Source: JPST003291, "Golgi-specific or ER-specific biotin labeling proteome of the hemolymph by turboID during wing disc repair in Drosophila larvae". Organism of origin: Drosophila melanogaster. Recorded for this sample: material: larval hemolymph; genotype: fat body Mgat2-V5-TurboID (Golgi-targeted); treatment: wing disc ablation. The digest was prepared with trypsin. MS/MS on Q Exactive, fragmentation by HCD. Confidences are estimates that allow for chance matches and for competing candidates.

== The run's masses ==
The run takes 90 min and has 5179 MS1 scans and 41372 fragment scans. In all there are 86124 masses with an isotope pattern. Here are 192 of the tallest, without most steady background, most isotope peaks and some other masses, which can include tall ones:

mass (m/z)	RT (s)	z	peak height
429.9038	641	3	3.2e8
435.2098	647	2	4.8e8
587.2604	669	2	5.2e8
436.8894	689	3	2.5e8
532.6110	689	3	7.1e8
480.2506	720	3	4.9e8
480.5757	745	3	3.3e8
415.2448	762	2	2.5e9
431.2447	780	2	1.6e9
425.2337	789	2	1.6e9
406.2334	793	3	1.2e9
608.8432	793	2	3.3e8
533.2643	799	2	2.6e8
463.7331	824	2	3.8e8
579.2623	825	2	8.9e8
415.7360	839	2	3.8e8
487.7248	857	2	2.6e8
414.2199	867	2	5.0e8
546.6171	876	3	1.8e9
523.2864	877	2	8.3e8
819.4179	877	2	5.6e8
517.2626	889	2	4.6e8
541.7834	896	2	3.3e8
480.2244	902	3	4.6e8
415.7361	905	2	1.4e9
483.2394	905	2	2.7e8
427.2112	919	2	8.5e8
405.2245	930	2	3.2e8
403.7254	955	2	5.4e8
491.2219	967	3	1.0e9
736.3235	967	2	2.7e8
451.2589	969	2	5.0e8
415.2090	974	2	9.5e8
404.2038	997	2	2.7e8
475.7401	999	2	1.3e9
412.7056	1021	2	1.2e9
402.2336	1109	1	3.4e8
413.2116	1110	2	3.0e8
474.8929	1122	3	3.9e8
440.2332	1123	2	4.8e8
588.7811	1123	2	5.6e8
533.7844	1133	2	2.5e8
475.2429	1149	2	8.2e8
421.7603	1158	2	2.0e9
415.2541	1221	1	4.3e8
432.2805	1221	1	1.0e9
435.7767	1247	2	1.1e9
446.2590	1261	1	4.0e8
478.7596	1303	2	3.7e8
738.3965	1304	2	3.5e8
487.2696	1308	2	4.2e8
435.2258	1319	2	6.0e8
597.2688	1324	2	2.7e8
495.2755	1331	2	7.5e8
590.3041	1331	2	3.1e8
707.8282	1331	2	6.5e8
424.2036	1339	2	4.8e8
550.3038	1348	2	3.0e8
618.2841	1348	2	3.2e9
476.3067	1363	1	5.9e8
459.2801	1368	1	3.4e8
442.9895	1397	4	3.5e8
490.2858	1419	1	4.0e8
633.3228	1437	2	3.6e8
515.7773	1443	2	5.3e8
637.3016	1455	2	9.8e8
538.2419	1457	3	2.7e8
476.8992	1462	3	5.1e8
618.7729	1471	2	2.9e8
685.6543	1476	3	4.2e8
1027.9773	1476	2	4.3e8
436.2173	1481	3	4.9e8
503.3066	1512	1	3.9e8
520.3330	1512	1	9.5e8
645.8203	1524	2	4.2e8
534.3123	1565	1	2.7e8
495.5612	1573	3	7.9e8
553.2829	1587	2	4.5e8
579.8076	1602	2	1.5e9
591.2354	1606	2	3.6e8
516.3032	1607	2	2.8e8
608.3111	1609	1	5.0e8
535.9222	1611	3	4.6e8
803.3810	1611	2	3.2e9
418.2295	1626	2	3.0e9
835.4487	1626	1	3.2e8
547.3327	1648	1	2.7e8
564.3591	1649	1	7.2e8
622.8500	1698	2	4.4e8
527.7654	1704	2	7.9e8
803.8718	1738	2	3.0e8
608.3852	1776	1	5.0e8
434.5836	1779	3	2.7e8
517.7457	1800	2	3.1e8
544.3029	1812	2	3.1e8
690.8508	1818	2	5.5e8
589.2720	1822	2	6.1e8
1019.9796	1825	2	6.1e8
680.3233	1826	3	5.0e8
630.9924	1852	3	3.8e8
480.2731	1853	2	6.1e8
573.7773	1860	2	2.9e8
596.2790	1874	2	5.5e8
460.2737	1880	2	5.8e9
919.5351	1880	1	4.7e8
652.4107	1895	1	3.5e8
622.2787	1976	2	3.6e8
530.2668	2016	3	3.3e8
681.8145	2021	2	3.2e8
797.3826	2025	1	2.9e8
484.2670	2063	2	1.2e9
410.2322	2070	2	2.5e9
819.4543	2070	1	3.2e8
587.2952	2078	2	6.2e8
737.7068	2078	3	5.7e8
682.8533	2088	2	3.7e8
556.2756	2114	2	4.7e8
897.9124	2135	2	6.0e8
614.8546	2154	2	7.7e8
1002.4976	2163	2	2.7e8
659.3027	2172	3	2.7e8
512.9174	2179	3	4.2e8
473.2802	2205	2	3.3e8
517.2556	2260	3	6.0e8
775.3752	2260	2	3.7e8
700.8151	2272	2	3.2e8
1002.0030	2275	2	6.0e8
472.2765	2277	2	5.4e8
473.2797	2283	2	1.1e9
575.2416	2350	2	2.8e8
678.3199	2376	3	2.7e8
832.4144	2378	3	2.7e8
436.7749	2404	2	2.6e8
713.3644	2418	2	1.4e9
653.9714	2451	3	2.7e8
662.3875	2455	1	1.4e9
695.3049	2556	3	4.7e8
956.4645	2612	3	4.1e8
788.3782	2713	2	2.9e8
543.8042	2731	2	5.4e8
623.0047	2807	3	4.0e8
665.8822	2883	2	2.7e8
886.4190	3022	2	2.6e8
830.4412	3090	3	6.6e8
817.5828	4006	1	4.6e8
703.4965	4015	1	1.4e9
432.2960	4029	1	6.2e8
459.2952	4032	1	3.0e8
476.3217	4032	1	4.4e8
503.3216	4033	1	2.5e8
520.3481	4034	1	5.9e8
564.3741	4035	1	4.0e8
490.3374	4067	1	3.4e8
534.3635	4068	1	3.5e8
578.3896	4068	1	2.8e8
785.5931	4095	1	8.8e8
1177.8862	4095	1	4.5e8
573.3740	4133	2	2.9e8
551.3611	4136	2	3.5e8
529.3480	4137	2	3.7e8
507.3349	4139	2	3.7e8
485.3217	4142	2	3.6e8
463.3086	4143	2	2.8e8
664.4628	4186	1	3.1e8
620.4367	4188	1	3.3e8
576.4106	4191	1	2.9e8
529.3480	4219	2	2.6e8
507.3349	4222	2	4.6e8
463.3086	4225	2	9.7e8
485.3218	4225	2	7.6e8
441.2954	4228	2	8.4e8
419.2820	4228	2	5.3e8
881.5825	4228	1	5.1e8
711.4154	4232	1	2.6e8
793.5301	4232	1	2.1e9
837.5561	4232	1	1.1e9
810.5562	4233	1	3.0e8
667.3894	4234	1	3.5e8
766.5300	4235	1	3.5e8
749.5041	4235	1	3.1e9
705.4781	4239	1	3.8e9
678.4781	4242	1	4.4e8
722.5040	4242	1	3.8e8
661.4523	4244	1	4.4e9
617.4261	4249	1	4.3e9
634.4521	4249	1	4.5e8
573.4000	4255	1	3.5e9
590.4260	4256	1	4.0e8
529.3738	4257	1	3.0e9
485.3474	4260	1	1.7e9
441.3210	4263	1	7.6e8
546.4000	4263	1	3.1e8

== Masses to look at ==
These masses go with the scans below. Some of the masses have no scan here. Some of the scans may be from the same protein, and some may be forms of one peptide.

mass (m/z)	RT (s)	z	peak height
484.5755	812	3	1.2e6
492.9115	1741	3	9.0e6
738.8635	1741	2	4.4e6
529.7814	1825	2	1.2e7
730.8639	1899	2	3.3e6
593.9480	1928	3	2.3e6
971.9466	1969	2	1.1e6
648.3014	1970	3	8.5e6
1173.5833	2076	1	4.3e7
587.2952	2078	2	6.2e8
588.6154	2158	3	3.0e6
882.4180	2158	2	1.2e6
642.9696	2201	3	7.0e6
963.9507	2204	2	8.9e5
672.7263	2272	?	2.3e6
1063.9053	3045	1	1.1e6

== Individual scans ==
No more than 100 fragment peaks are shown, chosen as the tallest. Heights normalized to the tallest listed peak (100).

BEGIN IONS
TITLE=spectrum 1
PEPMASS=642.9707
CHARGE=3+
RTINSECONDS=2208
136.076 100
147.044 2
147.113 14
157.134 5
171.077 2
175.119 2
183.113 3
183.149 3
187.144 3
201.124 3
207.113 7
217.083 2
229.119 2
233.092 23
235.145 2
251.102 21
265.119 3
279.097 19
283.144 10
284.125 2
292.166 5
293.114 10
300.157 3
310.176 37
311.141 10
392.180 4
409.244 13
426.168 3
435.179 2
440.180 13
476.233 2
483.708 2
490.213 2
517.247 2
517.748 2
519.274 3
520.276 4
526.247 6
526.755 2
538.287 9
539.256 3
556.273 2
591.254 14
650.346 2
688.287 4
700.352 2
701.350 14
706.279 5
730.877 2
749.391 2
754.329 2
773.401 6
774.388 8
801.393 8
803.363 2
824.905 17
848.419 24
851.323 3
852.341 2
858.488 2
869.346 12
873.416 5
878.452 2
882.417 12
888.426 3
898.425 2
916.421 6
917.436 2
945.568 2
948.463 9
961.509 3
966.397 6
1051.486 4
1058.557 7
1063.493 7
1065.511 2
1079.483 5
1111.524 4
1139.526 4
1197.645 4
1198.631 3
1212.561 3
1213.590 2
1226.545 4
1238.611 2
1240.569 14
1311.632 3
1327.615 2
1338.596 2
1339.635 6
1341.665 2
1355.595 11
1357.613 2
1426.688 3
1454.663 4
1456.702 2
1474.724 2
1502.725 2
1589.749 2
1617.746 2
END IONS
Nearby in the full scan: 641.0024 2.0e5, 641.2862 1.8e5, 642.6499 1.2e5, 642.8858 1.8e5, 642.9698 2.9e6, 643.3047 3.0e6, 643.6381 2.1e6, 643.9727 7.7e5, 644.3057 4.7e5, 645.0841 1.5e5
Peptide call: YDTSMRDPIFYEVYK
Estimated probability: 0.99
From: Larval serum protein 2 (Lsp2, Q24388)
Interpreted peaks: 136.076 immonium Y; 147.113 y(1)+; 201.124 EV-CO internal; 217.083 DT internal; 229.119 EV internal; 251.102 a(2)+; 265.119 YE-CO internal; 279.097 b(2)+; 283.144 FY-CO internal; 292.166 y(2)-H2O+; 293.114 YE internal; 310.176 y(2)+; 311.141 FY internal; 392.180 YEV internal; 409.244 y(3)+; 426.168 b(7)-H2O++; 435.179 b(7)++; 440.180 FYE internal; 476.233 TSMR internal; 483.708 b(8)++; 520.276 y(4)-H2O+; 538.287 y(4)+; 701.350 y(5)+; 749.391 PIFYEV internal; 774.388 y(12)++; 824.905 y(13)++; 848.419 y(6)+; 869.346 b(7)+; 873.416 y(14)-H2O++; 882.417 y(14)++; 961.509 y(7)+; 966.397 b(8)+; 1051.486 a(9)+; 1058.557 y(8)+; 1079.483 b(9)+; 1226.545 b(10)+

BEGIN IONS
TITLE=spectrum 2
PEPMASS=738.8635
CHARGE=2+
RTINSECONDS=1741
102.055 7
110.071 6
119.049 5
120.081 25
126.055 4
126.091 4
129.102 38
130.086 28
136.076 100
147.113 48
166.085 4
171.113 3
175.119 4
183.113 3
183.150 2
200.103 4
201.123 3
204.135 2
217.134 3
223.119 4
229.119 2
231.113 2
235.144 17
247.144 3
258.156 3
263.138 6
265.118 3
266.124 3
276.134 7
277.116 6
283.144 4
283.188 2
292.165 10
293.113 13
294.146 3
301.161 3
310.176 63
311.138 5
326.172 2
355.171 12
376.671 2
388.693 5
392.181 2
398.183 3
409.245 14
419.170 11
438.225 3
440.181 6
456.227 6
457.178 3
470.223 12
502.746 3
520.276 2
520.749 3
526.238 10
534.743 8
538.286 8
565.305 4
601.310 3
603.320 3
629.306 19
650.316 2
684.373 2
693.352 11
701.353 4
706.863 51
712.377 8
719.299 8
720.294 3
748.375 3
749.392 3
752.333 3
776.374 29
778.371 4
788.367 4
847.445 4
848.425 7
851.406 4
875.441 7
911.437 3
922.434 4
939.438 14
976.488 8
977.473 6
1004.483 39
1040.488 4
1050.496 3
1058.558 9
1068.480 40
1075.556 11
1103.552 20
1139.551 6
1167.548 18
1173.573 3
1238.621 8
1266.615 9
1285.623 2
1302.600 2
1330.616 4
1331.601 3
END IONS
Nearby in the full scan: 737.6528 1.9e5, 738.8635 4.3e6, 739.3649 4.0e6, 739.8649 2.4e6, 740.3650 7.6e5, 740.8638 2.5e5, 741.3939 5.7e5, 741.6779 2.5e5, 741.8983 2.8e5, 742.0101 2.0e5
Against scan 1, this peptide measures about 450.18 Da lighter. Shared peaks include scan 1's y(1)+, y(2)+, y(3)+, y(4)+, y(5)+, y(6)+ and y(8)+. Moved by the same mass: scan 1's b(7)+ to 419.170 (b(3)+ here), b(9)+ to 629.306 (b(5)+ here), b(10)+ to 776.374 (b(6)+ here).
Peptide call: M[Oxidation]RDPIFYEVYK
Estimated probability: 0.99
From: Larval serum protein 2 (Lsp2, Q24388)
Interpreted peaks: 102.055 immonium E; 120.081 immonium F; 129.102 y(1)-H2O+; 130.086 y(1)-NH3+; 136.076 immonium Y; 147.113 y(1)+; 201.123 EV-CO internal; 229.119 EV internal; 235.144 VY-CO internal; 263.138 VY internal; 265.118 YE-CO internal; 283.144 FY-CO internal; 292.165 y(2)-H2O+; 293.113 YE internal; 310.176 y(2)+; 311.138 FY internal; 326.172 DPI internal; 355.171 b(3)-CH4SO+; 388.693 b(6)++; 392.181 YEV internal; 409.245 y(3)+; 419.170 b(3)+; 440.181 FYE internal; 470.223 b(7)++; 520.276 y(4)-H2O+; 534.743 b(8)++; 538.286 y(4)+; 565.305 b(5)-CH4SO+; 601.310 a(5)+; 629.306 b(5)+; 650.316 PIFYE internal; 701.353 y(5)+; 706.863 precursor-CH4SO++; 712.377 b(6)-CH4SO+; 748.375 a(6)+; 776.374 b(6)+; 848.425 y(6)+; 875.441 b(7)-CH4SO+; 911.437 a(7)+; 939.438 b(7)+; 1004.483 b(8)-CH4SO+; 1040.488 a(8)+; 1058.558 y(8)+; 1068.480 b(8)+; 1103.552 b(9)-CH4SO+; 1139.551 a(9)+; 1167.548 b(9)+; 1173.573 y(9)+; 1266.615 b(10)-CH4SO+; 1330.616 b(10)+

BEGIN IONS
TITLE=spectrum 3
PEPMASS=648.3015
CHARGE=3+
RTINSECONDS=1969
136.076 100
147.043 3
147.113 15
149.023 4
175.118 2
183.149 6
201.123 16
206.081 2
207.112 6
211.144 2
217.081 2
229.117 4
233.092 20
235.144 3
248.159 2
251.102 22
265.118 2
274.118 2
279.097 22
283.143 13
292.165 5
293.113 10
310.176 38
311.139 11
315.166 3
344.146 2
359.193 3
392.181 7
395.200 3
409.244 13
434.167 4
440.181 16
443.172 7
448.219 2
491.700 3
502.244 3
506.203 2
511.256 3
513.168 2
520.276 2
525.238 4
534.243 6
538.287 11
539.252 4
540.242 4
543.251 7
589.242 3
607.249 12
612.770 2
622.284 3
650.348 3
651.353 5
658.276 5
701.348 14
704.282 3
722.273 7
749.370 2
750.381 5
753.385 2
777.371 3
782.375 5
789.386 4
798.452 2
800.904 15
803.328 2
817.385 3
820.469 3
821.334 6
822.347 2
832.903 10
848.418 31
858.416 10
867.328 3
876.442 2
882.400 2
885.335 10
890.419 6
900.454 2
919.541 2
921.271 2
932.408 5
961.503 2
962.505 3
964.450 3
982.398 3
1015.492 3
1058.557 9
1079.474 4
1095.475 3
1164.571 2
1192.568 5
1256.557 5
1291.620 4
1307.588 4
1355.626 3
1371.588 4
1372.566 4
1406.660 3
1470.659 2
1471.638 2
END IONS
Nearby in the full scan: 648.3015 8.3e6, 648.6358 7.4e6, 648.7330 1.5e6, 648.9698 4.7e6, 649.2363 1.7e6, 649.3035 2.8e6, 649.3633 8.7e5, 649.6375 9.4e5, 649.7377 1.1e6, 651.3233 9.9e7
Compared with scan 1, the neutral mass is about 15.99 Da heavier. Recurring here: that scan's y(1)+, y(2)+, y(3)+, y(4)+, y(5)+, y(6)+, y(7)+ and y(8)+. Shifted by that mass, divided by the ion's charge: that scan's b(7)+ to 885.335, b(7)++ to 443.172, b(8)+ to 982.398, b(8)++ to 491.700, b(9)+ to 1095.475.
Peptide call: YDTSM[Oxidation]RDPIFYEVYK
Estimated probability: 0.99
From: Larval serum protein 2 (Lsp2, Q24388)
Interpreted peaks: 136.076 immonium Y; 147.113 y(1)+; 183.149 PI-CO internal; 201.123 EV-CO internal; 211.144 PI internal; 217.081 DT internal; 229.117 EV internal; 251.102 a(2)+; 265.118 YE-CO internal; 279.097 b(2)+; 283.143 FY-CO internal; 292.165 y(2)-H2O+; 293.113 YE internal; 310.176 y(2)+; 311.139 FY internal; 392.181 YEV internal; 409.244 y(3)+; 434.167 b(7)-H2O++; 440.181 FYE internal; 443.172 b(7)++; 491.700 b(8)++; 506.203 SM[Oxidation]RD internal; 520.276 y(4)-H2O+; 538.287 y(4)+; 539.252 FYEV internal; 612.770 b(10)-H2O++; 701.348 y(5)+; 750.381 y(12)-CH4SO++; 782.375 y(12)++; 800.904 y(13)-CH4SO++; 832.903 y(13)++; 848.418 y(6)+; 858.416 y(14)-CH4SO++; 867.328 b(7)-H2O+; 885.335 b(7)+; 890.419 y(14)++; 961.503 y(7)+; 962.505 y(7)+ iso1; 982.398 b(8)+; 1058.557 y(8)+; 1095.475 b(9)+; 1470.659 b(12)-CH4SO+

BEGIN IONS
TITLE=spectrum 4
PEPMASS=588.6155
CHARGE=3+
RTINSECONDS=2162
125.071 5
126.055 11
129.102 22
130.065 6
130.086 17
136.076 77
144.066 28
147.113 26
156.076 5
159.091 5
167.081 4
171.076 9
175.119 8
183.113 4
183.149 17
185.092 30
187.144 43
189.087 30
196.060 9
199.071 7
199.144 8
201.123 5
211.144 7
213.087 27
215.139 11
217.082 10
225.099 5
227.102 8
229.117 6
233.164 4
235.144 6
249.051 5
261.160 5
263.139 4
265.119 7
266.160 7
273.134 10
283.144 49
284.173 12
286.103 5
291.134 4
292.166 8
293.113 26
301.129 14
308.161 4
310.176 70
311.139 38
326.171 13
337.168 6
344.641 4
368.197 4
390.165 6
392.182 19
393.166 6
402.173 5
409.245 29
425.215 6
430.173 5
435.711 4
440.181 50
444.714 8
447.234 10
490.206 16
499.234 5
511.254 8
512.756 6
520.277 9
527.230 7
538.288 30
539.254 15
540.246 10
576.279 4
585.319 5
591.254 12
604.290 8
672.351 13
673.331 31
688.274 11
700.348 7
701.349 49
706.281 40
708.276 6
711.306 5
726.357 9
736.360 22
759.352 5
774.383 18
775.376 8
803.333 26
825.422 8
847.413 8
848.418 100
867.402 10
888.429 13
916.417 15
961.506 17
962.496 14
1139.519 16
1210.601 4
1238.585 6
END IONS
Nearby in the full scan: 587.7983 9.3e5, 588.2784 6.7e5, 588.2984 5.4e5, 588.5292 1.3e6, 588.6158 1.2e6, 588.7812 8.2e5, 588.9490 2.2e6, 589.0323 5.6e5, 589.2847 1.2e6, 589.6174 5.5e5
Relative to scan 1, the neutral mass is about 163.07 Da lighter. Recurring here: scan 1's y(1)+, y(2)+, y(3)+, y(4)+, y(5)+, y(6)+, y(7)+ and y(12)++. Moved by the same mass, divided by the ion's charge: scan 1's b(7)+ to 706.281 (b(6)+ here), b(8)+ to 803.333 (b(7)+ here), b(8)++ to 402.173 (b(7)++ here), b(9)+ to 916.417 (b(8)+ here).
Peptide call: DTSMRDPIFYEVYK
Estimated probability: 0.99
From: Larval serum protein 2 (Lsp2, Q24388)
Interpreted peaks: 129.102 y(1)-H2O+; 130.086 y(1)-NH3+; 136.076 immonium Y; 147.113 y(1)+; 183.149 PI-CO internal; 185.092 DP-CO internal; 189.087 a(2)+; 199.071 b(2)-H2O+; 201.123 EV-CO internal; 211.144 PI internal; 213.087 DP internal; 217.082 b(2)+; 229.117 EV internal; 233.164 IF-CO internal; 235.144 VY-CO internal; 261.160 IF internal; 263.139 VY internal; 265.119 YE-CO internal; 283.144 FY-CO internal; 286.103 b(3)-H2O+; 292.166 y(2)-H2O+; 293.113 YE internal; 310.176 y(2)+; 311.139 FY internal; 326.171 DPI internal; 344.641 b(6)-H2O++; 392.182 YEV internal; 393.166 b(7)-H2O++; 402.173 b(7)++; 409.245 y(3)+; 440.181 FYE internal; 490.206 SMRD internal; 520.277 y(4)-H2O+; 538.288 y(4)+; 539.254 FYEV internal; 591.254 b(5)+; 688.274 b(6)-H2O+; 701.349 y(5)+; 706.281 b(6)+; 774.383 y(12)++; 803.333 b(7)+; 848.418 y(6)+; 888.429 a(8)+; 916.417 b(8)+; 961.506 y(7)+

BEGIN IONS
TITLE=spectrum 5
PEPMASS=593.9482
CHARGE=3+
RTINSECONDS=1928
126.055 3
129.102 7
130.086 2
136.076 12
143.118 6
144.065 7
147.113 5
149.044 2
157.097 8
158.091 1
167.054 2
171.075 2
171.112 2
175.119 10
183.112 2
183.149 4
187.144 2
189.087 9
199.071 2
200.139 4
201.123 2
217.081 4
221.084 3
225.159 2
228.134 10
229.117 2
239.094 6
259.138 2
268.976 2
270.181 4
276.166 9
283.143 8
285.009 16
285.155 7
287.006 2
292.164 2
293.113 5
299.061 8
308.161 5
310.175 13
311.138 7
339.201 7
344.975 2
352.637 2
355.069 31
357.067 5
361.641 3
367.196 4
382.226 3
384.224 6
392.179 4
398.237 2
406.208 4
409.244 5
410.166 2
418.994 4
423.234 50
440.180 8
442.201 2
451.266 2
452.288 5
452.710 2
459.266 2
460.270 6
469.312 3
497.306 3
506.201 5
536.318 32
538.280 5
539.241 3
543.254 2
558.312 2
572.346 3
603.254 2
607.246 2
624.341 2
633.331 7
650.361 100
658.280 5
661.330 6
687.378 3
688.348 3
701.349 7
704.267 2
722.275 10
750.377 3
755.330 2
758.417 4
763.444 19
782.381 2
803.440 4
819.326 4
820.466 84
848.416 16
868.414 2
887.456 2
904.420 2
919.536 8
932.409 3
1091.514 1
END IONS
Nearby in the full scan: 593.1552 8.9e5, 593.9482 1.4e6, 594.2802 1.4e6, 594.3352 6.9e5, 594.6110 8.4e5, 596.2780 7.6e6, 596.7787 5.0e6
Against scan 4, the neutral mass is about 16.00 Da heavier. Recurring here: scan 4's b(2)+, y(1)+, y(2)+, y(3)+, y(4)+, y(5)+ and y(6)+. Shifted by that mass, divided by the ion's charge: scan 4's b(5)+ to 607.246, b(6)+ to 722.275, b(7)+ to 819.326, b(7)++ to 410.166, b(8)+ to 932.409.
Peptide call: DTSM[Oxidation]RDPIFYEVYK
Estimated probability: 0.99
From: Larval serum protein 2 (Lsp2, Q24388)
Interpreted peaks: 129.102 y(1)-H2O+; 130.086 y(1)-NH3+; 136.076 immonium Y; 147.113 y(1)+; 189.087 a(2)+; 199.071 b(2)-H2O+; 217.081 b(2)+; 292.164 y(2)-H2O+; 310.175 y(2)+; 352.637 b(6)-H2O++; 361.641 b(6)++; 409.244 y(3)+; 410.166 b(7)++; 538.280 y(4)+; 543.254 b(5)-CH4SO+; 607.246 b(5)+; 658.280 b(6)-CH4SO+; 701.349 y(5)+; 704.267 b(6)-H2O+; 722.275 b(6)+; 750.377 y(12)-CH4SO++; 755.330 b(7)-CH4SO+; 782.381 y(12)++; 819.326 b(7)+; 848.416 y(6)+; 868.414 b(8)-CH4SO+; 904.420 a(8)+; 932.409 b(8)+

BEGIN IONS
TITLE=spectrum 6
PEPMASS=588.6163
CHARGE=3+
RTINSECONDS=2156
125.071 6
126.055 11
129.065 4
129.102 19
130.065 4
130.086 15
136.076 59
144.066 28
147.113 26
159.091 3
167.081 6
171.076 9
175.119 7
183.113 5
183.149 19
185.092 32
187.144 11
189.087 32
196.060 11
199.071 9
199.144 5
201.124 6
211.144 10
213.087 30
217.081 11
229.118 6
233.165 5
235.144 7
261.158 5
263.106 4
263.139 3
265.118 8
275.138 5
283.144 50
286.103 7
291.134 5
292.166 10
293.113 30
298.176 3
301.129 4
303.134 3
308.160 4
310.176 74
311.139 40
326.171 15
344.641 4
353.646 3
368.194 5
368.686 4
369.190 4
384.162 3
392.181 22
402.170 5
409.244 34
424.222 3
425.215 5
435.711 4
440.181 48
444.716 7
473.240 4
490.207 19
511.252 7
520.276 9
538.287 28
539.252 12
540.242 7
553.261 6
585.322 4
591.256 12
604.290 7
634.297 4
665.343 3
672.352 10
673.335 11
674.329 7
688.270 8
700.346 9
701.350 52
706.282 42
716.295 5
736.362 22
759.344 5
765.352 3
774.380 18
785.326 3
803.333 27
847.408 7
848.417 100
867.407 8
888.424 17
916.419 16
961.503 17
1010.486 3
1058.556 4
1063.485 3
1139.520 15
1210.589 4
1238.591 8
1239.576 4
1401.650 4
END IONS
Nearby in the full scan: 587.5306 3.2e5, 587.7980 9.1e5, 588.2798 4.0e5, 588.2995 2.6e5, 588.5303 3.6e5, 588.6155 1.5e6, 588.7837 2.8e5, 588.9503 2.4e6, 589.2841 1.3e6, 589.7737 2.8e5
Same precursor as scan 4 and at about the same time. The peaks in common include that scan's y(1)+, y(2)+, y(3)+, y(4)+, y(5)+, y(6)+, y(7)+ and y(12)++.
Peptide call: DTSMRDPIFYEVYK
Estimated probability: 0.99
From: Larval serum protein 2 (Lsp2, Q24388)
Interpreted peaks: 129.102 y(1)-H2O+; 130.086 y(1)-NH3+; 136.076 immonium Y; 147.113 y(1)+; 183.149 PI-CO internal; 185.092 DP-CO internal; 189.087 a(2)+; 199.071 b(2)-H2O+; 201.124 EV-CO internal; 211.144 PI internal; 213.087 DP internal; 217.081 b(2)+; 229.118 EV internal; 233.165 IF-CO internal; 235.144 VY-CO internal; 261.158 IF internal; 263.139 VY internal; 265.118 YE-CO internal; 283.144 FY-CO internal; 286.103 b(3)-H2O+; 292.166 y(2)-H2O+; 293.113 YE internal; 310.176 y(2)+; 311.139 FY internal; 326.171 DPI internal; 344.641 b(6)-H2O++; 353.646 b(6)++; 369.190 RDP internal; 392.181 YEV internal; 402.170 b(7)++; 409.244 y(3)+; 424.222 IFY internal; 440.181 FYE internal; 473.240 DPIF internal; 490.207 SMRD internal; 520.276 y(4)-H2O+; 538.287 y(4)+; 539.252 FYEV internal; 591.256 b(5)+; 665.343 y(10)++; 688.270 b(6)-H2O+; 701.350 y(5)+; 706.282 b(6)+; 774.380 y(12)++; 785.326 b(7)-H2O+; 803.333 b(7)+; 848.417 y(6)+; 888.424 a(8)+; 916.419 b(8)+; 961.503 y(7)+; 1058.556 y(8)+; 1063.485 b(9)+

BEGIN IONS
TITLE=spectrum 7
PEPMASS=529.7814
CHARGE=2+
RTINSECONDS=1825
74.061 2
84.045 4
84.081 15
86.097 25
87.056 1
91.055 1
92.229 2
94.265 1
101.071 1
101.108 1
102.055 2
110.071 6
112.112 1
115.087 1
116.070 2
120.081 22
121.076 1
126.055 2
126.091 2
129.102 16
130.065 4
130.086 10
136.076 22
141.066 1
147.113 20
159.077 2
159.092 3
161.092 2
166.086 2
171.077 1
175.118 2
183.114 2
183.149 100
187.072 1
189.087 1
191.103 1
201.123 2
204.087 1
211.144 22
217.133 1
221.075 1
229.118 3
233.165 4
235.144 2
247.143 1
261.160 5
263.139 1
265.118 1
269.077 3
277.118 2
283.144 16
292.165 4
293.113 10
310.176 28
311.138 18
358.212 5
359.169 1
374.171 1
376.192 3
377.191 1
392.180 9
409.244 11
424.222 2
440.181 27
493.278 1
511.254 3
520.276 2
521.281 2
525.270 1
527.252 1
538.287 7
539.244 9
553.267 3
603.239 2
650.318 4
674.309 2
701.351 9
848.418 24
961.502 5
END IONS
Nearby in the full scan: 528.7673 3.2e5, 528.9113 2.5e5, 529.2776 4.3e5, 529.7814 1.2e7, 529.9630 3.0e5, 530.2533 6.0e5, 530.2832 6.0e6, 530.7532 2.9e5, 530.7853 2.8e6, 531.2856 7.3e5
Relative to scan 4, this peptide measures about 705.28 Da lighter. Shared peaks include scan 4's y(1)+, y(2)+, y(3)+, y(4)+, y(5)+, y(6)+ and y(7)+. Shifted by that mass: scan 4's b(8)+ to 211.144 (b(2)+ here).
Peptide call: PIFYEVYK
Estimated probability: 0.99
From: Larval serum protein 2 (Lsp2, Q24388)
Interpreted peaks: 84.045 immonium E-H2O; 84.081 immonium K-NH3; 86.097 immonium L/I; 101.108 immonium K; 102.055 immonium E; 120.081 immonium F; 129.102 y(1)-H2O+; 130.086 y(1)-NH3+; 136.076 immonium Y; 147.113 y(1)+; 183.149 a(2)+; 201.123 EV-CO internal; 211.144 b(2)+; 229.118 EV internal; 233.165 IF-CO internal; 235.144 VY-CO internal; 261.160 IF internal; 263.139 VY internal; 265.118 YE-CO internal; 283.144 FY-CO internal; 292.165 y(2)-H2O+; 293.113 YE internal; 310.176 y(2)+; 311.138 FY internal; 358.212 b(3)+; 374.171 YEV-H2O internal; 392.180 YEV internal; 409.244 y(3)+; 424.222 IFY internal; 440.181 FYE internal; 520.276 y(4)-H2O+; 538.287 y(4)+; 553.267 IFYE internal; 650.318 b(5)+; 701.351 y(5)+; 848.418 y(6)+; 961.502 y(7)+

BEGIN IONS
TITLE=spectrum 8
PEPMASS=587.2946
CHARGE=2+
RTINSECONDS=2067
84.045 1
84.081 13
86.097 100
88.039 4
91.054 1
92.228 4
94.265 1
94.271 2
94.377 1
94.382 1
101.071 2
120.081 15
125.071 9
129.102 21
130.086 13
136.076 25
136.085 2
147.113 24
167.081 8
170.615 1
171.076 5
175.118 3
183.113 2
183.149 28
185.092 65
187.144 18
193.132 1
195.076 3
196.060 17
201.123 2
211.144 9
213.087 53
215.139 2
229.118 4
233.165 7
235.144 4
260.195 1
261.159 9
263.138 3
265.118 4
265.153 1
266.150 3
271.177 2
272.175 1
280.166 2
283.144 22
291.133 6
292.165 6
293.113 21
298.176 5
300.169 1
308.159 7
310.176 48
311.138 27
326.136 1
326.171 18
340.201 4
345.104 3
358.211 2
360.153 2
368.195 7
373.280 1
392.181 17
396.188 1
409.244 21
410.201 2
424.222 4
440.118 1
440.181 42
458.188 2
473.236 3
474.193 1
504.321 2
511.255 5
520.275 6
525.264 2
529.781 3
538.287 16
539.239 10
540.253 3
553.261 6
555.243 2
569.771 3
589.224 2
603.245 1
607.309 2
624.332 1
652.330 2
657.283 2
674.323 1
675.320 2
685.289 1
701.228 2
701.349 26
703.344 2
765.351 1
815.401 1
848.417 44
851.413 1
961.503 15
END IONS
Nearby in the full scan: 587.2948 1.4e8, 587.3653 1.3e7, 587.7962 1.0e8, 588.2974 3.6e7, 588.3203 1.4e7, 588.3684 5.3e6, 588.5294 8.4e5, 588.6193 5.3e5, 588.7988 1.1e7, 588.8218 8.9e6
Relative to scan 7, this peptide measures about 115.03 Da heavier. Shared peaks include that scan's y(1)+, y(2)+, y(3)+, y(4)+, y(5)+, y(6)+ and y(7)+. Shifted by that mass: scan 7's b(2)+ to 326.171 (b(3)+ here), b(3)+ to 473.236 (b(4)+ here), b(5)+ to 765.351 (b(6)+ here).
Peptide call: DPIFYEVYK
Estimated probability: 0.99
From: Larval serum protein 2 (Lsp2, Q24388)
Interpreted peaks: 84.045 immonium E-H2O; 84.081 immonium K-NH3; 86.097 immonium L/I; 88.039 a(1)+; 120.081 immonium F; 129.102 y(1)-H2O+; 130.086 y(1)-NH3+; 136.076 immonium Y; 147.113 y(1)+; 183.149 PI-CO internal; 185.092 a(2)+; 195.076 b(2)-H2O+; 201.123 EV-CO internal; 211.144 PI internal; 213.087 b(2)+; 229.118 EV internal; 233.165 IF-CO internal; 235.144 VY-CO internal; 261.159 IF internal; 263.138 VY internal; 265.118 YE-CO internal; 283.144 FY-CO internal; 292.165 y(2)-H2O+; 293.113 YE internal; 298.176 a(3)+; 308.159 b(3)-H2O+; 310.176 y(2)+; 311.138 FY internal; 326.171 b(3)+; 358.211 PIF internal; 392.181 YEV internal; 409.244 y(3)+; 424.222 IFY internal; 440.181 FYE internal; 473.236 b(4)+; 520.275 y(4)-H2O+; 529.781 y(8)++; 538.287 y(4)+; 553.261 IFYE internal; 555.243 YEVY internal; 701.349 y(5)+; 765.351 b(6)+; 848.417 y(6)+; 961.503 y(7)+

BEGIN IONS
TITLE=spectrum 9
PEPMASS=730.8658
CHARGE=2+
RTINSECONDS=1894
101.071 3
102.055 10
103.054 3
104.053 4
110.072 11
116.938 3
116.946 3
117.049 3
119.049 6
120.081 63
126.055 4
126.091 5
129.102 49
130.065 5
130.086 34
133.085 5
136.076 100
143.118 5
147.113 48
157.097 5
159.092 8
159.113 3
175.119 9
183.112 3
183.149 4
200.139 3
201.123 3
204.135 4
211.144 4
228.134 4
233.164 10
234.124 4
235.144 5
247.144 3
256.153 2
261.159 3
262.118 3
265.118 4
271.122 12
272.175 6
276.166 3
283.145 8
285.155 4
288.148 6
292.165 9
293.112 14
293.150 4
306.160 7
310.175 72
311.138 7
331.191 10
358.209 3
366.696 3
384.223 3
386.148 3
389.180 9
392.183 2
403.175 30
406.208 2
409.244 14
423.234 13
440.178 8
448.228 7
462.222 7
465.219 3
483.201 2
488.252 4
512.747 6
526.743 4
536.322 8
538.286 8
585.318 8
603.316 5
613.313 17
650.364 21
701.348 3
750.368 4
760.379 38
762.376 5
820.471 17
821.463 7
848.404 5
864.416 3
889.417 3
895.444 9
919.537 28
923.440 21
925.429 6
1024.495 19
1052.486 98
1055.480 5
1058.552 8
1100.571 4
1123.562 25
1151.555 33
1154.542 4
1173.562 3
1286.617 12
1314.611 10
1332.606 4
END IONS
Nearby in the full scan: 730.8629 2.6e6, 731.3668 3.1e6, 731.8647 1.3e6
Relative to scan 2, this peptide measures about 16.00 Da lighter. Recurring here: that scan's y(1)+, y(2)+, y(3)+, y(4)+, y(5)+ and y(8)+. Moved by the same mass, divided by the ion's charge: scan 2's b(3)+ to 403.175, b(5)+ to 613.313, b(6)+ to 760.379, b(7)+ to 923.440, b(7)++ to 462.222.
Peptide call: MRDPIFYEVYK
Estimated probability: 0.99
From: Larval serum protein 2 (Lsp2, Q24388)
Interpreted peaks: 102.055 immonium E; 104.053 immonium M; 120.081 immonium F; 129.102 y(1)-H2O+; 130.086 y(1)-NH3+; 136.076 immonium Y; 147.113 y(1)+; 183.149 PI-CO internal; 211.144 PI internal; 233.164 IF-CO internal; 261.159 IF internal; 265.118 YE-CO internal; 271.122 b(2)-NH3+; 283.145 FY-CO internal; 288.148 b(2)+; 292.165 y(2)-H2O+; 293.112 YE internal; 293.150 y(2)-NH3+; 310.175 y(2)+; 311.138 FY internal; 358.209 PIF internal; 386.148 b(3)-NH3+; 392.183 YEV internal; 403.175 b(3)+; 409.244 y(3)+; 440.178 FYE internal; 462.222 b(7)++; 483.201 b(4)-NH3+; 526.743 b(8)++; 538.286 y(4)+; 585.318 a(5)+; 613.313 b(5)+; 701.348 y(5)+; 760.379 b(6)+; 895.444 a(7)+; 923.440 b(7)+; 1024.495 a(8)+; 1052.486 b(8)+; 1058.552 y(8)+; 1123.562 a(9)+; 1151.555 b(9)+; 1286.617 a(10)+; 1314.611 b(10)+

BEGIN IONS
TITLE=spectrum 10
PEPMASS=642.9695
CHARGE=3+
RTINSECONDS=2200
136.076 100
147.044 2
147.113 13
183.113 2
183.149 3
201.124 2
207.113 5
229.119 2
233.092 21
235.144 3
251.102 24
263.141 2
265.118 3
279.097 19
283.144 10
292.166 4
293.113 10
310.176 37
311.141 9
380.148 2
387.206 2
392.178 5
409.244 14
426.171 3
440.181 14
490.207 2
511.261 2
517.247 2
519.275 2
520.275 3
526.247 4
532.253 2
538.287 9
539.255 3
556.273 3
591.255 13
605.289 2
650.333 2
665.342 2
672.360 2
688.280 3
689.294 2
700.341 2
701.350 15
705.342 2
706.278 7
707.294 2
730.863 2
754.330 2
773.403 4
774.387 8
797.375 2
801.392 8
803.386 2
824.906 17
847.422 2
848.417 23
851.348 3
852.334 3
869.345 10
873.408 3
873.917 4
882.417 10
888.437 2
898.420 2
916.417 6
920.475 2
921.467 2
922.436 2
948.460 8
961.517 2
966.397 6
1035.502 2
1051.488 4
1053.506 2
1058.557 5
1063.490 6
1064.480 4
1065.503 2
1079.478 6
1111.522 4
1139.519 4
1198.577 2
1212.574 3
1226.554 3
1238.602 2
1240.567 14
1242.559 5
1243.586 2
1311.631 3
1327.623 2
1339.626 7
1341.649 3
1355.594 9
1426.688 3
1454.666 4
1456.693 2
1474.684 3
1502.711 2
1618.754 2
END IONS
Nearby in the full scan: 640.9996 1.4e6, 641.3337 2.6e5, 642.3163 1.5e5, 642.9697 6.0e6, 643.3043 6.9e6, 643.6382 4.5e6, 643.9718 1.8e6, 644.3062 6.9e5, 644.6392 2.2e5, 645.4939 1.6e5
The same precursor as scan 1 and at about the same time. Recurring here: that scan's y(3)+, y(4)+, y(5)+, y(6)+, y(8)+, y(12)++, y(13)++ and y(14)++.
Peptide call: YDTSMRDPIFYEVYK
Estimated probability: 0.99
From: Larval serum protein 2 (Lsp2, Q24388)
Interpreted peaks: 136.076 immonium Y; 147.113 y(1)+; 201.124 EV-CO internal; 229.119 EV internal; 235.144 VY-CO internal; 251.102 a(2)+; 263.141 VY internal; 265.118 YE-CO internal; 279.097 b(2)+; 283.144 FY-CO internal; 292.166 y(2)-H2O+; 293.113 YE internal; 310.176 y(2)+; 311.141 FY internal; 380.148 b(3)+; 392.178 YEV internal; 409.244 y(3)+; 426.171 b(7)-H2O++; 440.181 FYE internal; 490.207 SMRD internal; 520.275 y(4)-H2O+; 538.287 y(4)+; 665.342 y(10)++; 701.350 y(5)+; 730.863 y(11)++; 774.387 y(12)++; 824.906 y(13)++; 848.417 y(6)+; 869.345 b(7)+; 873.408 y(14)-H2O++; 882.417 y(14)++; 966.397 b(8)+; 1051.488 a(9)+; 1058.557 y(8)+; 1079.478 b(9)+; 1226.554 b(10)+

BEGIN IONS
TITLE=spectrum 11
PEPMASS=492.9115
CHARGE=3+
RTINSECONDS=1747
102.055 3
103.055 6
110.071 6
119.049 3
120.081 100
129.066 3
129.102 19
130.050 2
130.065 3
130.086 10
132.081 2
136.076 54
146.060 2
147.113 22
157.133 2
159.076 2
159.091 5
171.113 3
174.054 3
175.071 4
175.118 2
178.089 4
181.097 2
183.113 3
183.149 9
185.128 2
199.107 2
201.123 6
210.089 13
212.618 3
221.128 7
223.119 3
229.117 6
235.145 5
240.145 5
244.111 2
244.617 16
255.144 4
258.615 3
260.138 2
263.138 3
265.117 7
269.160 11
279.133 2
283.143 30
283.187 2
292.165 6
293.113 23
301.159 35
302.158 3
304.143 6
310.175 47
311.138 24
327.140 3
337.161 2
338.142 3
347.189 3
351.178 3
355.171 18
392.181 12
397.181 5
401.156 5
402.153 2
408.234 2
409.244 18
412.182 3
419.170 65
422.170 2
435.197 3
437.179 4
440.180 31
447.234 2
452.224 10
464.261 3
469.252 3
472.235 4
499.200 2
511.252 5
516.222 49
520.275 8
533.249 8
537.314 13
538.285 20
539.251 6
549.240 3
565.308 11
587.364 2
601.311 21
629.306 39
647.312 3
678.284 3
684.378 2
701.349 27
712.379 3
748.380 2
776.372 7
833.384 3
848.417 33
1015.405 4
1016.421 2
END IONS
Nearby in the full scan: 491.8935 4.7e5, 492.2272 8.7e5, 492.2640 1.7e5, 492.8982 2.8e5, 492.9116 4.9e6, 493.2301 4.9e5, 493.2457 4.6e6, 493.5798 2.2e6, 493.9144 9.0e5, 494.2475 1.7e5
Same neutral mass as scan 2, at another charge and at about the same time. The peaks in common include that scan's b(5)+, b(6)+, y(1)+, y(2)+, y(3)+, y(4)+, y(5)+ and y(6)+.
Peptide call: M[Oxidation]RDPIFYEVYK
Estimated probability: 0.99
From: Larval serum protein 2 (Lsp2, Q24388)
Interpreted peaks: 102.055 immonium E; 120.081 immonium F; 129.102 y(1)-H2O+; 130.086 y(1)-NH3+; 136.076 immonium Y; 147.113 y(1)+; 201.123 EV-CO internal; 210.089 b(3)++; 229.117 EV internal; 235.145 VY-CO internal; 240.145 b(2)-CH4SO+; 258.615 b(4)++; 263.138 VY internal; 265.117 YE-CO internal; 283.143 FY-CO internal; 292.165 y(2)-H2O+; 293.113 YE internal; 304.143 b(2)+; 310.175 y(2)+; 311.138 FY internal; 351.178 y(5)++; 355.171 b(3)-CH4SO+; 392.181 YEV internal; 401.156 b(3)-H2O+; 409.244 y(3)+; 419.170 b(3)+; 422.170 FYE-H2O internal; 440.180 FYE internal; 452.224 b(4)-CH4SO+; 499.200 b(4)-NH3+; 516.222 b(4)+; 520.275 y(4)-H2O+; 538.285 y(4)+; 539.251 FYEV internal; 565.308 b(5)-CH4SO+; 601.311 a(5)+; 629.306 b(5)+; 701.349 y(5)+; 712.379 b(6)-CH4SO+; 748.380 a(6)+; 776.372 b(6)+; 848.417 y(6)+

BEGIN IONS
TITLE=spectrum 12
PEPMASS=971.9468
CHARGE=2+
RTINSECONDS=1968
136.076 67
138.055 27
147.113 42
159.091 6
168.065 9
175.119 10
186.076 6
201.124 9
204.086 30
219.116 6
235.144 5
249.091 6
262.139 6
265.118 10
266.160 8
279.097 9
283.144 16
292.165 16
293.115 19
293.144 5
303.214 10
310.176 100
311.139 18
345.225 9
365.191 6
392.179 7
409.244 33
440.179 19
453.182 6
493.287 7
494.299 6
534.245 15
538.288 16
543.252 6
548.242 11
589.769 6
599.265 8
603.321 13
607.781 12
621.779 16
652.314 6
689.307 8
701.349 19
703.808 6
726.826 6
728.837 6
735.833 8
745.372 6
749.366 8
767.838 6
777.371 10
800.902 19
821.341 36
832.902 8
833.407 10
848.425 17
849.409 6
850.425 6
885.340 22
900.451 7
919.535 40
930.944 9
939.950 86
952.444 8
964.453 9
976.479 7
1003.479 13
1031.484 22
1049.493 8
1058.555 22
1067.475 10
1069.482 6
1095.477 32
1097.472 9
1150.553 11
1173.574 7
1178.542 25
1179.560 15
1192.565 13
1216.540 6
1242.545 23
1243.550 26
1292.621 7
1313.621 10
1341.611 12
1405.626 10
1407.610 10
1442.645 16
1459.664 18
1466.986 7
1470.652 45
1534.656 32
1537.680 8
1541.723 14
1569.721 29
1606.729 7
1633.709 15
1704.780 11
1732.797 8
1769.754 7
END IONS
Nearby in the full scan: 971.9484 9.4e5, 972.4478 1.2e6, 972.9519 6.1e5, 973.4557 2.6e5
Same neutral mass as scan 3, at another charge and at about the same time. The peaks in common include scan 3's y(1)+, y(2)+, y(3)+, y(4)+, y(5)+, y(6)+, y(8)+ and y(13)++.
Peptide call: YDTSM[Oxidation]RDPIFYEVYK
Estimated probability: 0.99
From: Larval serum protein 2 (Lsp2, Q24388)
Interpreted peaks: 136.076 immonium Y; 147.113 y(1)+; 279.097 b(2)+; 292.165 y(2)-H2O+; 310.176 y(2)+; 392.179 YEV internal; 409.244 y(3)+; 440.179 FYE internal; 538.288 y(4)+; 548.242 b(9)++; 621.779 b(10)++; 701.349 y(5)+; 800.902 y(13)-CH4SO++; 821.341 b(7)-CH4SO+; 832.902 y(13)++; 833.407 y(13)++ iso1; 848.425 y(6)+; 885.340 b(7)+; 939.950 precursor-CH4SO++; 1031.484 b(9)-CH4SO+; 1058.555 y(8)+; 1067.475 a(9)+; 1095.477 b(9)+; 1173.574 y(9)+; 1178.542 b(10)-CH4SO+; 1242.545 b(10)+; 1243.550 b(10)+ iso1; 1341.611 b(11)-CH4SO+; 1470.652 b(12)-CH4SO+; 1534.656 b(12)+; 1569.721 b(13)-CH4SO+; 1633.709 b(13)+

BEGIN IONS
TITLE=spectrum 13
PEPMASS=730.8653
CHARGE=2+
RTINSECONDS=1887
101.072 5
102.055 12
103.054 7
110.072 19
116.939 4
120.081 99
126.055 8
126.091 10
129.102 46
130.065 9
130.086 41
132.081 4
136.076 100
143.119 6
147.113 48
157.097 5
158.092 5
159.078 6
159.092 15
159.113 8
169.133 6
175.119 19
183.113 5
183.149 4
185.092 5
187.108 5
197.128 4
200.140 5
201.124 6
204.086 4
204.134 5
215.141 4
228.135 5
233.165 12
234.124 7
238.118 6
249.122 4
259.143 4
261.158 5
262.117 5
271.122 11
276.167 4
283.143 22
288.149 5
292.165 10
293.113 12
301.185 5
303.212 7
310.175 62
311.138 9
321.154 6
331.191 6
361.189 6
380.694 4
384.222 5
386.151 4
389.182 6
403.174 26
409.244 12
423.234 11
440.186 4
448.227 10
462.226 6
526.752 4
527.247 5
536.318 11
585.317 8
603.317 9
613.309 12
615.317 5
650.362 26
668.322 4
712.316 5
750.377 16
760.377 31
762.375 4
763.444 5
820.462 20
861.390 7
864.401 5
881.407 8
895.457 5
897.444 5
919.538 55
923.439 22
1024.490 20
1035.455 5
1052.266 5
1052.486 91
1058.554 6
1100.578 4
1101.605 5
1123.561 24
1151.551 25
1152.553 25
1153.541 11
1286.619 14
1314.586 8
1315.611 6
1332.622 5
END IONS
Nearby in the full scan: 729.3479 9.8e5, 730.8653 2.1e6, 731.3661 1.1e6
Same precursor as scan 9 and at about the same time. Shared peaks include scan 9's b(7)++, b(8)+, b(8)++, b(9)+, y(1)+, y(2)+, y(3)+ and y(8)+.
Peptide call: MRDPIFYEVYK
Estimated probability: 0.99
From: Larval serum protein 2 (Lsp2, Q24388)
Interpreted peaks: 102.055 immonium E; 120.081 immonium F; 129.102 y(1)-H2O+; 130.086 y(1)-NH3+; 136.076 immonium Y; 147.113 y(1)+; 233.165 IF-CO internal; 261.158 IF internal; 271.122 b(2)-NH3+; 283.143 FY-CO internal; 288.149 b(2)+; 292.165 y(2)-H2O+; 293.113 YE internal; 310.175 y(2)+; 311.138 FY internal; 380.694 b(6)++; 386.151 b(3)-NH3+; 403.174 b(3)+; 409.244 y(3)+; 462.226 b(7)++; 526.752 b(8)++; 585.317 a(5)+; 613.309 b(5)+; 760.377 b(6)+; 923.439 b(7)+; 1024.490 a(8)+; 1035.455 b(8)-NH3+; 1052.486 b(8)+; 1058.554 y(8)+; 1123.561 a(9)+; 1151.551 b(9)+; 1152.553 b(9)+ iso1

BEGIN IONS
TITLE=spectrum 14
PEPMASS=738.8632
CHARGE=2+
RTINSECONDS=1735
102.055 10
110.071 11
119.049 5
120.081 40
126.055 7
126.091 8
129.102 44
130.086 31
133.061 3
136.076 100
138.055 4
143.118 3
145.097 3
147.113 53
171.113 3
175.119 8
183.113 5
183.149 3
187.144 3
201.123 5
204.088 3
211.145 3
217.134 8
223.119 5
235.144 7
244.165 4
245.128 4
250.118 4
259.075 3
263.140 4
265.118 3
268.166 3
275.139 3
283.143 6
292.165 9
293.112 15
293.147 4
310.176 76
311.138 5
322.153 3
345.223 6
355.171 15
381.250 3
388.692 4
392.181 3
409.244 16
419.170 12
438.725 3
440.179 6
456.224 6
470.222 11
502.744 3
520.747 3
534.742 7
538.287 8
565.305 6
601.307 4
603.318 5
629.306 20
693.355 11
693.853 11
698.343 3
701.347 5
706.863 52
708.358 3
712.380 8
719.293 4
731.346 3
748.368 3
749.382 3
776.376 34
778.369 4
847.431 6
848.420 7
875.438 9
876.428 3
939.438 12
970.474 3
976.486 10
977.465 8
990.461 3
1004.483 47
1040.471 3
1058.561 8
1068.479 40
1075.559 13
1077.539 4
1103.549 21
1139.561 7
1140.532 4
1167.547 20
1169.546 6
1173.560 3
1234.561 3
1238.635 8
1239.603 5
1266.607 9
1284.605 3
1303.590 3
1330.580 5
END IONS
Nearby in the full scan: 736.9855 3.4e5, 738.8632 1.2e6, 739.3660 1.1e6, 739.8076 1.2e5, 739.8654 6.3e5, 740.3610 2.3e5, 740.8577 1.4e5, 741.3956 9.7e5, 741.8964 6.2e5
Same precursor as scan 2 and at about the same time. The peaks in common include that scan's b(9)+, y(1)+, y(2)+, y(3)+, y(4)+, y(5)+, y(6)+ and y(8)+.
Peptide call: M[Oxidation]RDPIFYEVYK
Estimated probability: 0.99
From: Larval serum protein 2 (Lsp2, Q24388)
Interpreted peaks: 102.055 immonium E; 120.081 immonium F; 129.102 y(1)-H2O+; 130.086 y(1)-NH3+; 136.076 immonium Y; 147.113 y(1)+; 183.149 PI-CO internal; 211.145 PI internal; 235.144 VY-CO internal; 263.140 VY internal; 265.118 YE-CO internal; 283.143 FY-CO internal; 292.165 y(2)-H2O+; 293.112 YE internal; 293.147 y(2)-NH3+; 310.176 y(2)+; 311.138 FY internal; 355.171 b(3)-CH4SO+; 388.692 b(6)++; 392.181 YEV internal; 409.244 y(3)+; 419.170 b(3)+; 440.179 FYE internal; 470.222 b(7)++; 534.742 b(8)++; 538.287 y(4)+; 565.305 b(5)-CH4SO+; 629.306 b(5)+; 701.347 y(5)+; 706.863 precursor-CH4SO++; 712.380 b(6)-CH4SO+; 749.382 PIFYEV internal; 776.376 b(6)+; 848.420 y(6)+; 875.438 b(7)-CH4SO+; 939.438 b(7)+; 1004.483 b(8)-CH4SO+; 1058.561 y(8)+; 1068.479 b(8)+; 1103.549 b(9)-CH4SO+; 1167.547 b(9)+; 1266.607 b(10)-CH4SO+

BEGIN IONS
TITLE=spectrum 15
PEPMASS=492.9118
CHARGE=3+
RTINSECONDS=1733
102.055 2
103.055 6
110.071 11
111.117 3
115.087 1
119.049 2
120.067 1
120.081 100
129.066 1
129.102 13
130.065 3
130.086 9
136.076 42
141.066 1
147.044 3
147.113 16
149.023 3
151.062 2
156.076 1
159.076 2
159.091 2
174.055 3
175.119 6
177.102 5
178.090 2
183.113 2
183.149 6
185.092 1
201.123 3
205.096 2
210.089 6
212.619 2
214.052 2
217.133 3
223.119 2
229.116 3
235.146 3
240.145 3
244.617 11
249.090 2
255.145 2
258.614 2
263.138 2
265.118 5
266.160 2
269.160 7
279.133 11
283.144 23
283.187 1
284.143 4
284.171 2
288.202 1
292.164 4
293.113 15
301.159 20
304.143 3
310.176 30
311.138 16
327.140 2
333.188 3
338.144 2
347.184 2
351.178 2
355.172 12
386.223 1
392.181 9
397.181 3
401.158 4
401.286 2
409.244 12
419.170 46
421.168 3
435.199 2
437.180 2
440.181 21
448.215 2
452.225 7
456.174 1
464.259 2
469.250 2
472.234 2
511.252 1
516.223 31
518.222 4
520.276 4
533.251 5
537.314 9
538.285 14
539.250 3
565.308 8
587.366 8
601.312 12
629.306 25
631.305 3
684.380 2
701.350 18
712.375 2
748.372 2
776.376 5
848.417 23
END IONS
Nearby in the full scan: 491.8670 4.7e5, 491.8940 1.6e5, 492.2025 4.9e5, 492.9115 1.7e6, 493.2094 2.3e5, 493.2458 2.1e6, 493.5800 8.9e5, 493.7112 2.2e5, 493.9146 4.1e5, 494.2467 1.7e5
The same precursor as scan 11 and at about the same time. Shared peaks include scan 11's b(6)+, y(1)+, y(2)+, y(3)+, y(4)+, y(5)+, y(5)++ and y(6)+.
Peptide call: M[Oxidation]RDPIFYEVYK
Estimated probability: 0.99
From: Larval serum protein 2 (Lsp2, Q24388)
Interpreted peaks: 102.055 immonium E; 120.081 immonium F; 129.102 y(1)-H2O+; 130.086 y(1)-NH3+; 136.076 immonium Y; 147.113 y(1)+; 201.123 EV-CO internal; 210.089 b(3)++; 229.116 EV internal; 235.146 VY-CO internal; 240.145 b(2)-CH4SO+; 258.614 b(4)++; 263.138 VY internal; 265.118 YE-CO internal; 283.144 FY-CO internal; 292.164 y(2)-H2O+; 293.113 YE internal; 304.143 b(2)+; 310.176 y(2)+; 311.138 FY internal; 351.178 y(5)++; 355.172 b(3)-CH4SO+; 392.181 YEV internal; 401.158 b(3)-H2O+; 409.244 y(3)+; 419.170 b(3)+; 440.181 FYE internal; 452.225 b(4)-CH4SO+; 516.223 b(4)+; 520.276 y(4)-H2O+; 538.285 y(4)+; 539.250 FYEV internal; 565.308 b(5)-CH4SO+; 601.312 a(5)+; 629.306 b(5)+; 701.350 y(5)+; 712.375 b(6)-CH4SO+; 776.376 b(6)+; 848.417 y(6)+

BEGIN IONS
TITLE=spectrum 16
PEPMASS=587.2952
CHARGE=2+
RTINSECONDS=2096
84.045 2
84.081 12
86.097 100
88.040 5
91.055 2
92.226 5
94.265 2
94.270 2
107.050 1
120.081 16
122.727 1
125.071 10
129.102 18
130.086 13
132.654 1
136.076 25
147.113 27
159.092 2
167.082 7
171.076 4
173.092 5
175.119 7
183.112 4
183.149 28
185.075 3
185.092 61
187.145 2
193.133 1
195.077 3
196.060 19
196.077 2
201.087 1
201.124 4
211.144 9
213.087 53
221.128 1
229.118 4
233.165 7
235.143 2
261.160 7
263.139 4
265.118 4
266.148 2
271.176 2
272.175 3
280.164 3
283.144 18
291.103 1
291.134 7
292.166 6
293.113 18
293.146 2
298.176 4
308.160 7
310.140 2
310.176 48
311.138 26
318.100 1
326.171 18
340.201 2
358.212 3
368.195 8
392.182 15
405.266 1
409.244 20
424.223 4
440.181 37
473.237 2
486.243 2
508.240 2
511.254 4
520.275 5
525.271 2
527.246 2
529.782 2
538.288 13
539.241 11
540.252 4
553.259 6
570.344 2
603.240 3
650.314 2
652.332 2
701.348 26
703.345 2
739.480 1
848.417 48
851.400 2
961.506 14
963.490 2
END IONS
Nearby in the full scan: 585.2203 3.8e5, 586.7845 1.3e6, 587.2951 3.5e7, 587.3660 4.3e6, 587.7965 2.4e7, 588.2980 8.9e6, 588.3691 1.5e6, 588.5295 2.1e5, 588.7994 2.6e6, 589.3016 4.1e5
The same precursor as scan 8 and at about the same time. The peaks in common include that scan's y(1)+, y(2)+, y(3)+, y(4)+, y(5)+, y(6)+, y(7)+ and y(8)++.
Peptide call: DPIFYEVYK
Estimated probability: 0.99
From: Larval serum protein 2 (Lsp2, Q24388)
Interpreted peaks: 84.045 immonium E-H2O; 84.081 immonium K-NH3; 86.097 immonium L/I; 88.040 a(1)+; 120.081 immonium F; 129.102 y(1)-H2O+; 130.086 y(1)-NH3+; 136.076 immonium Y; 147.113 y(1)+; 183.149 PI-CO internal; 185.092 a(2)+; 195.077 b(2)-H2O+; 201.124 EV-CO internal; 211.144 PI internal; 213.087 b(2)+; 229.118 EV internal; 233.165 IF-CO internal; 235.143 VY-CO internal; 261.160 IF internal; 263.139 VY internal; 265.118 YE-CO internal; 283.144 FY-CO internal; 292.166 y(2)-H2O+; 293.113 YE internal; 293.146 y(2)-NH3+; 298.176 a(3)+; 308.160 b(3)-H2O+; 310.176 y(2)+; 311.138 FY internal; 326.171 b(3)+; 358.212 PIF internal; 392.182 YEV internal; 409.244 y(3)+; 424.223 IFY internal; 440.181 FYE internal; 473.237 b(4)+; 520.275 y(4)-H2O+; 529.782 y(8)++; 538.288 y(4)+; 650.314 PIFYE internal; 701.348 y(5)+; 848.417 y(6)+; 961.506 y(7)+

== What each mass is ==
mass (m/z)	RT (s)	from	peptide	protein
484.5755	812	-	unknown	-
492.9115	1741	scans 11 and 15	M[Oxidation]RDPIFYEVYK	Lsp2
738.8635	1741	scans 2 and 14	M[Oxidation]RDPIFYEVYK	Lsp2
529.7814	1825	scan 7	PIFYEVYK	Lsp2
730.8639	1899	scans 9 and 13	MRDPIFYEVYK	Lsp2
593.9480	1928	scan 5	DTSM[Oxidation]RDPIFYEVYK	Lsp2
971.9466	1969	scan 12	YDTSM[Oxidation]RDPIFYEVYK	Lsp2
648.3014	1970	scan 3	YDTSM[Oxidation]RDPIFYEVYK	Lsp2
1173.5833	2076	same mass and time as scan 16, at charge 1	DPIFYEVYK	Lsp2
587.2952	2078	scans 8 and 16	DPIFYEVYK	Lsp2
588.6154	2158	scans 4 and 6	DTSMRDPIFYEVYK	Lsp2
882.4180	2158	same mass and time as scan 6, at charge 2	DTSMRDPIFYEVYK	Lsp2
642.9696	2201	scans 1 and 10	YDTSMRDPIFYEVYK	Lsp2
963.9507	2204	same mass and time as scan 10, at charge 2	YDTSMRDPIFYEVYK	Lsp2
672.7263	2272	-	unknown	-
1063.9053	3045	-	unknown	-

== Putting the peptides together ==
- Scans 1, 2, 3, 4, 5, 6, 7, 8, 9, 10, 11, 12, 13, 14, 15 and 16: 5 peptides of Larval serum protein 2 (Lsp2, Q24388). These scans cover residues 400-414 of its 701 residues.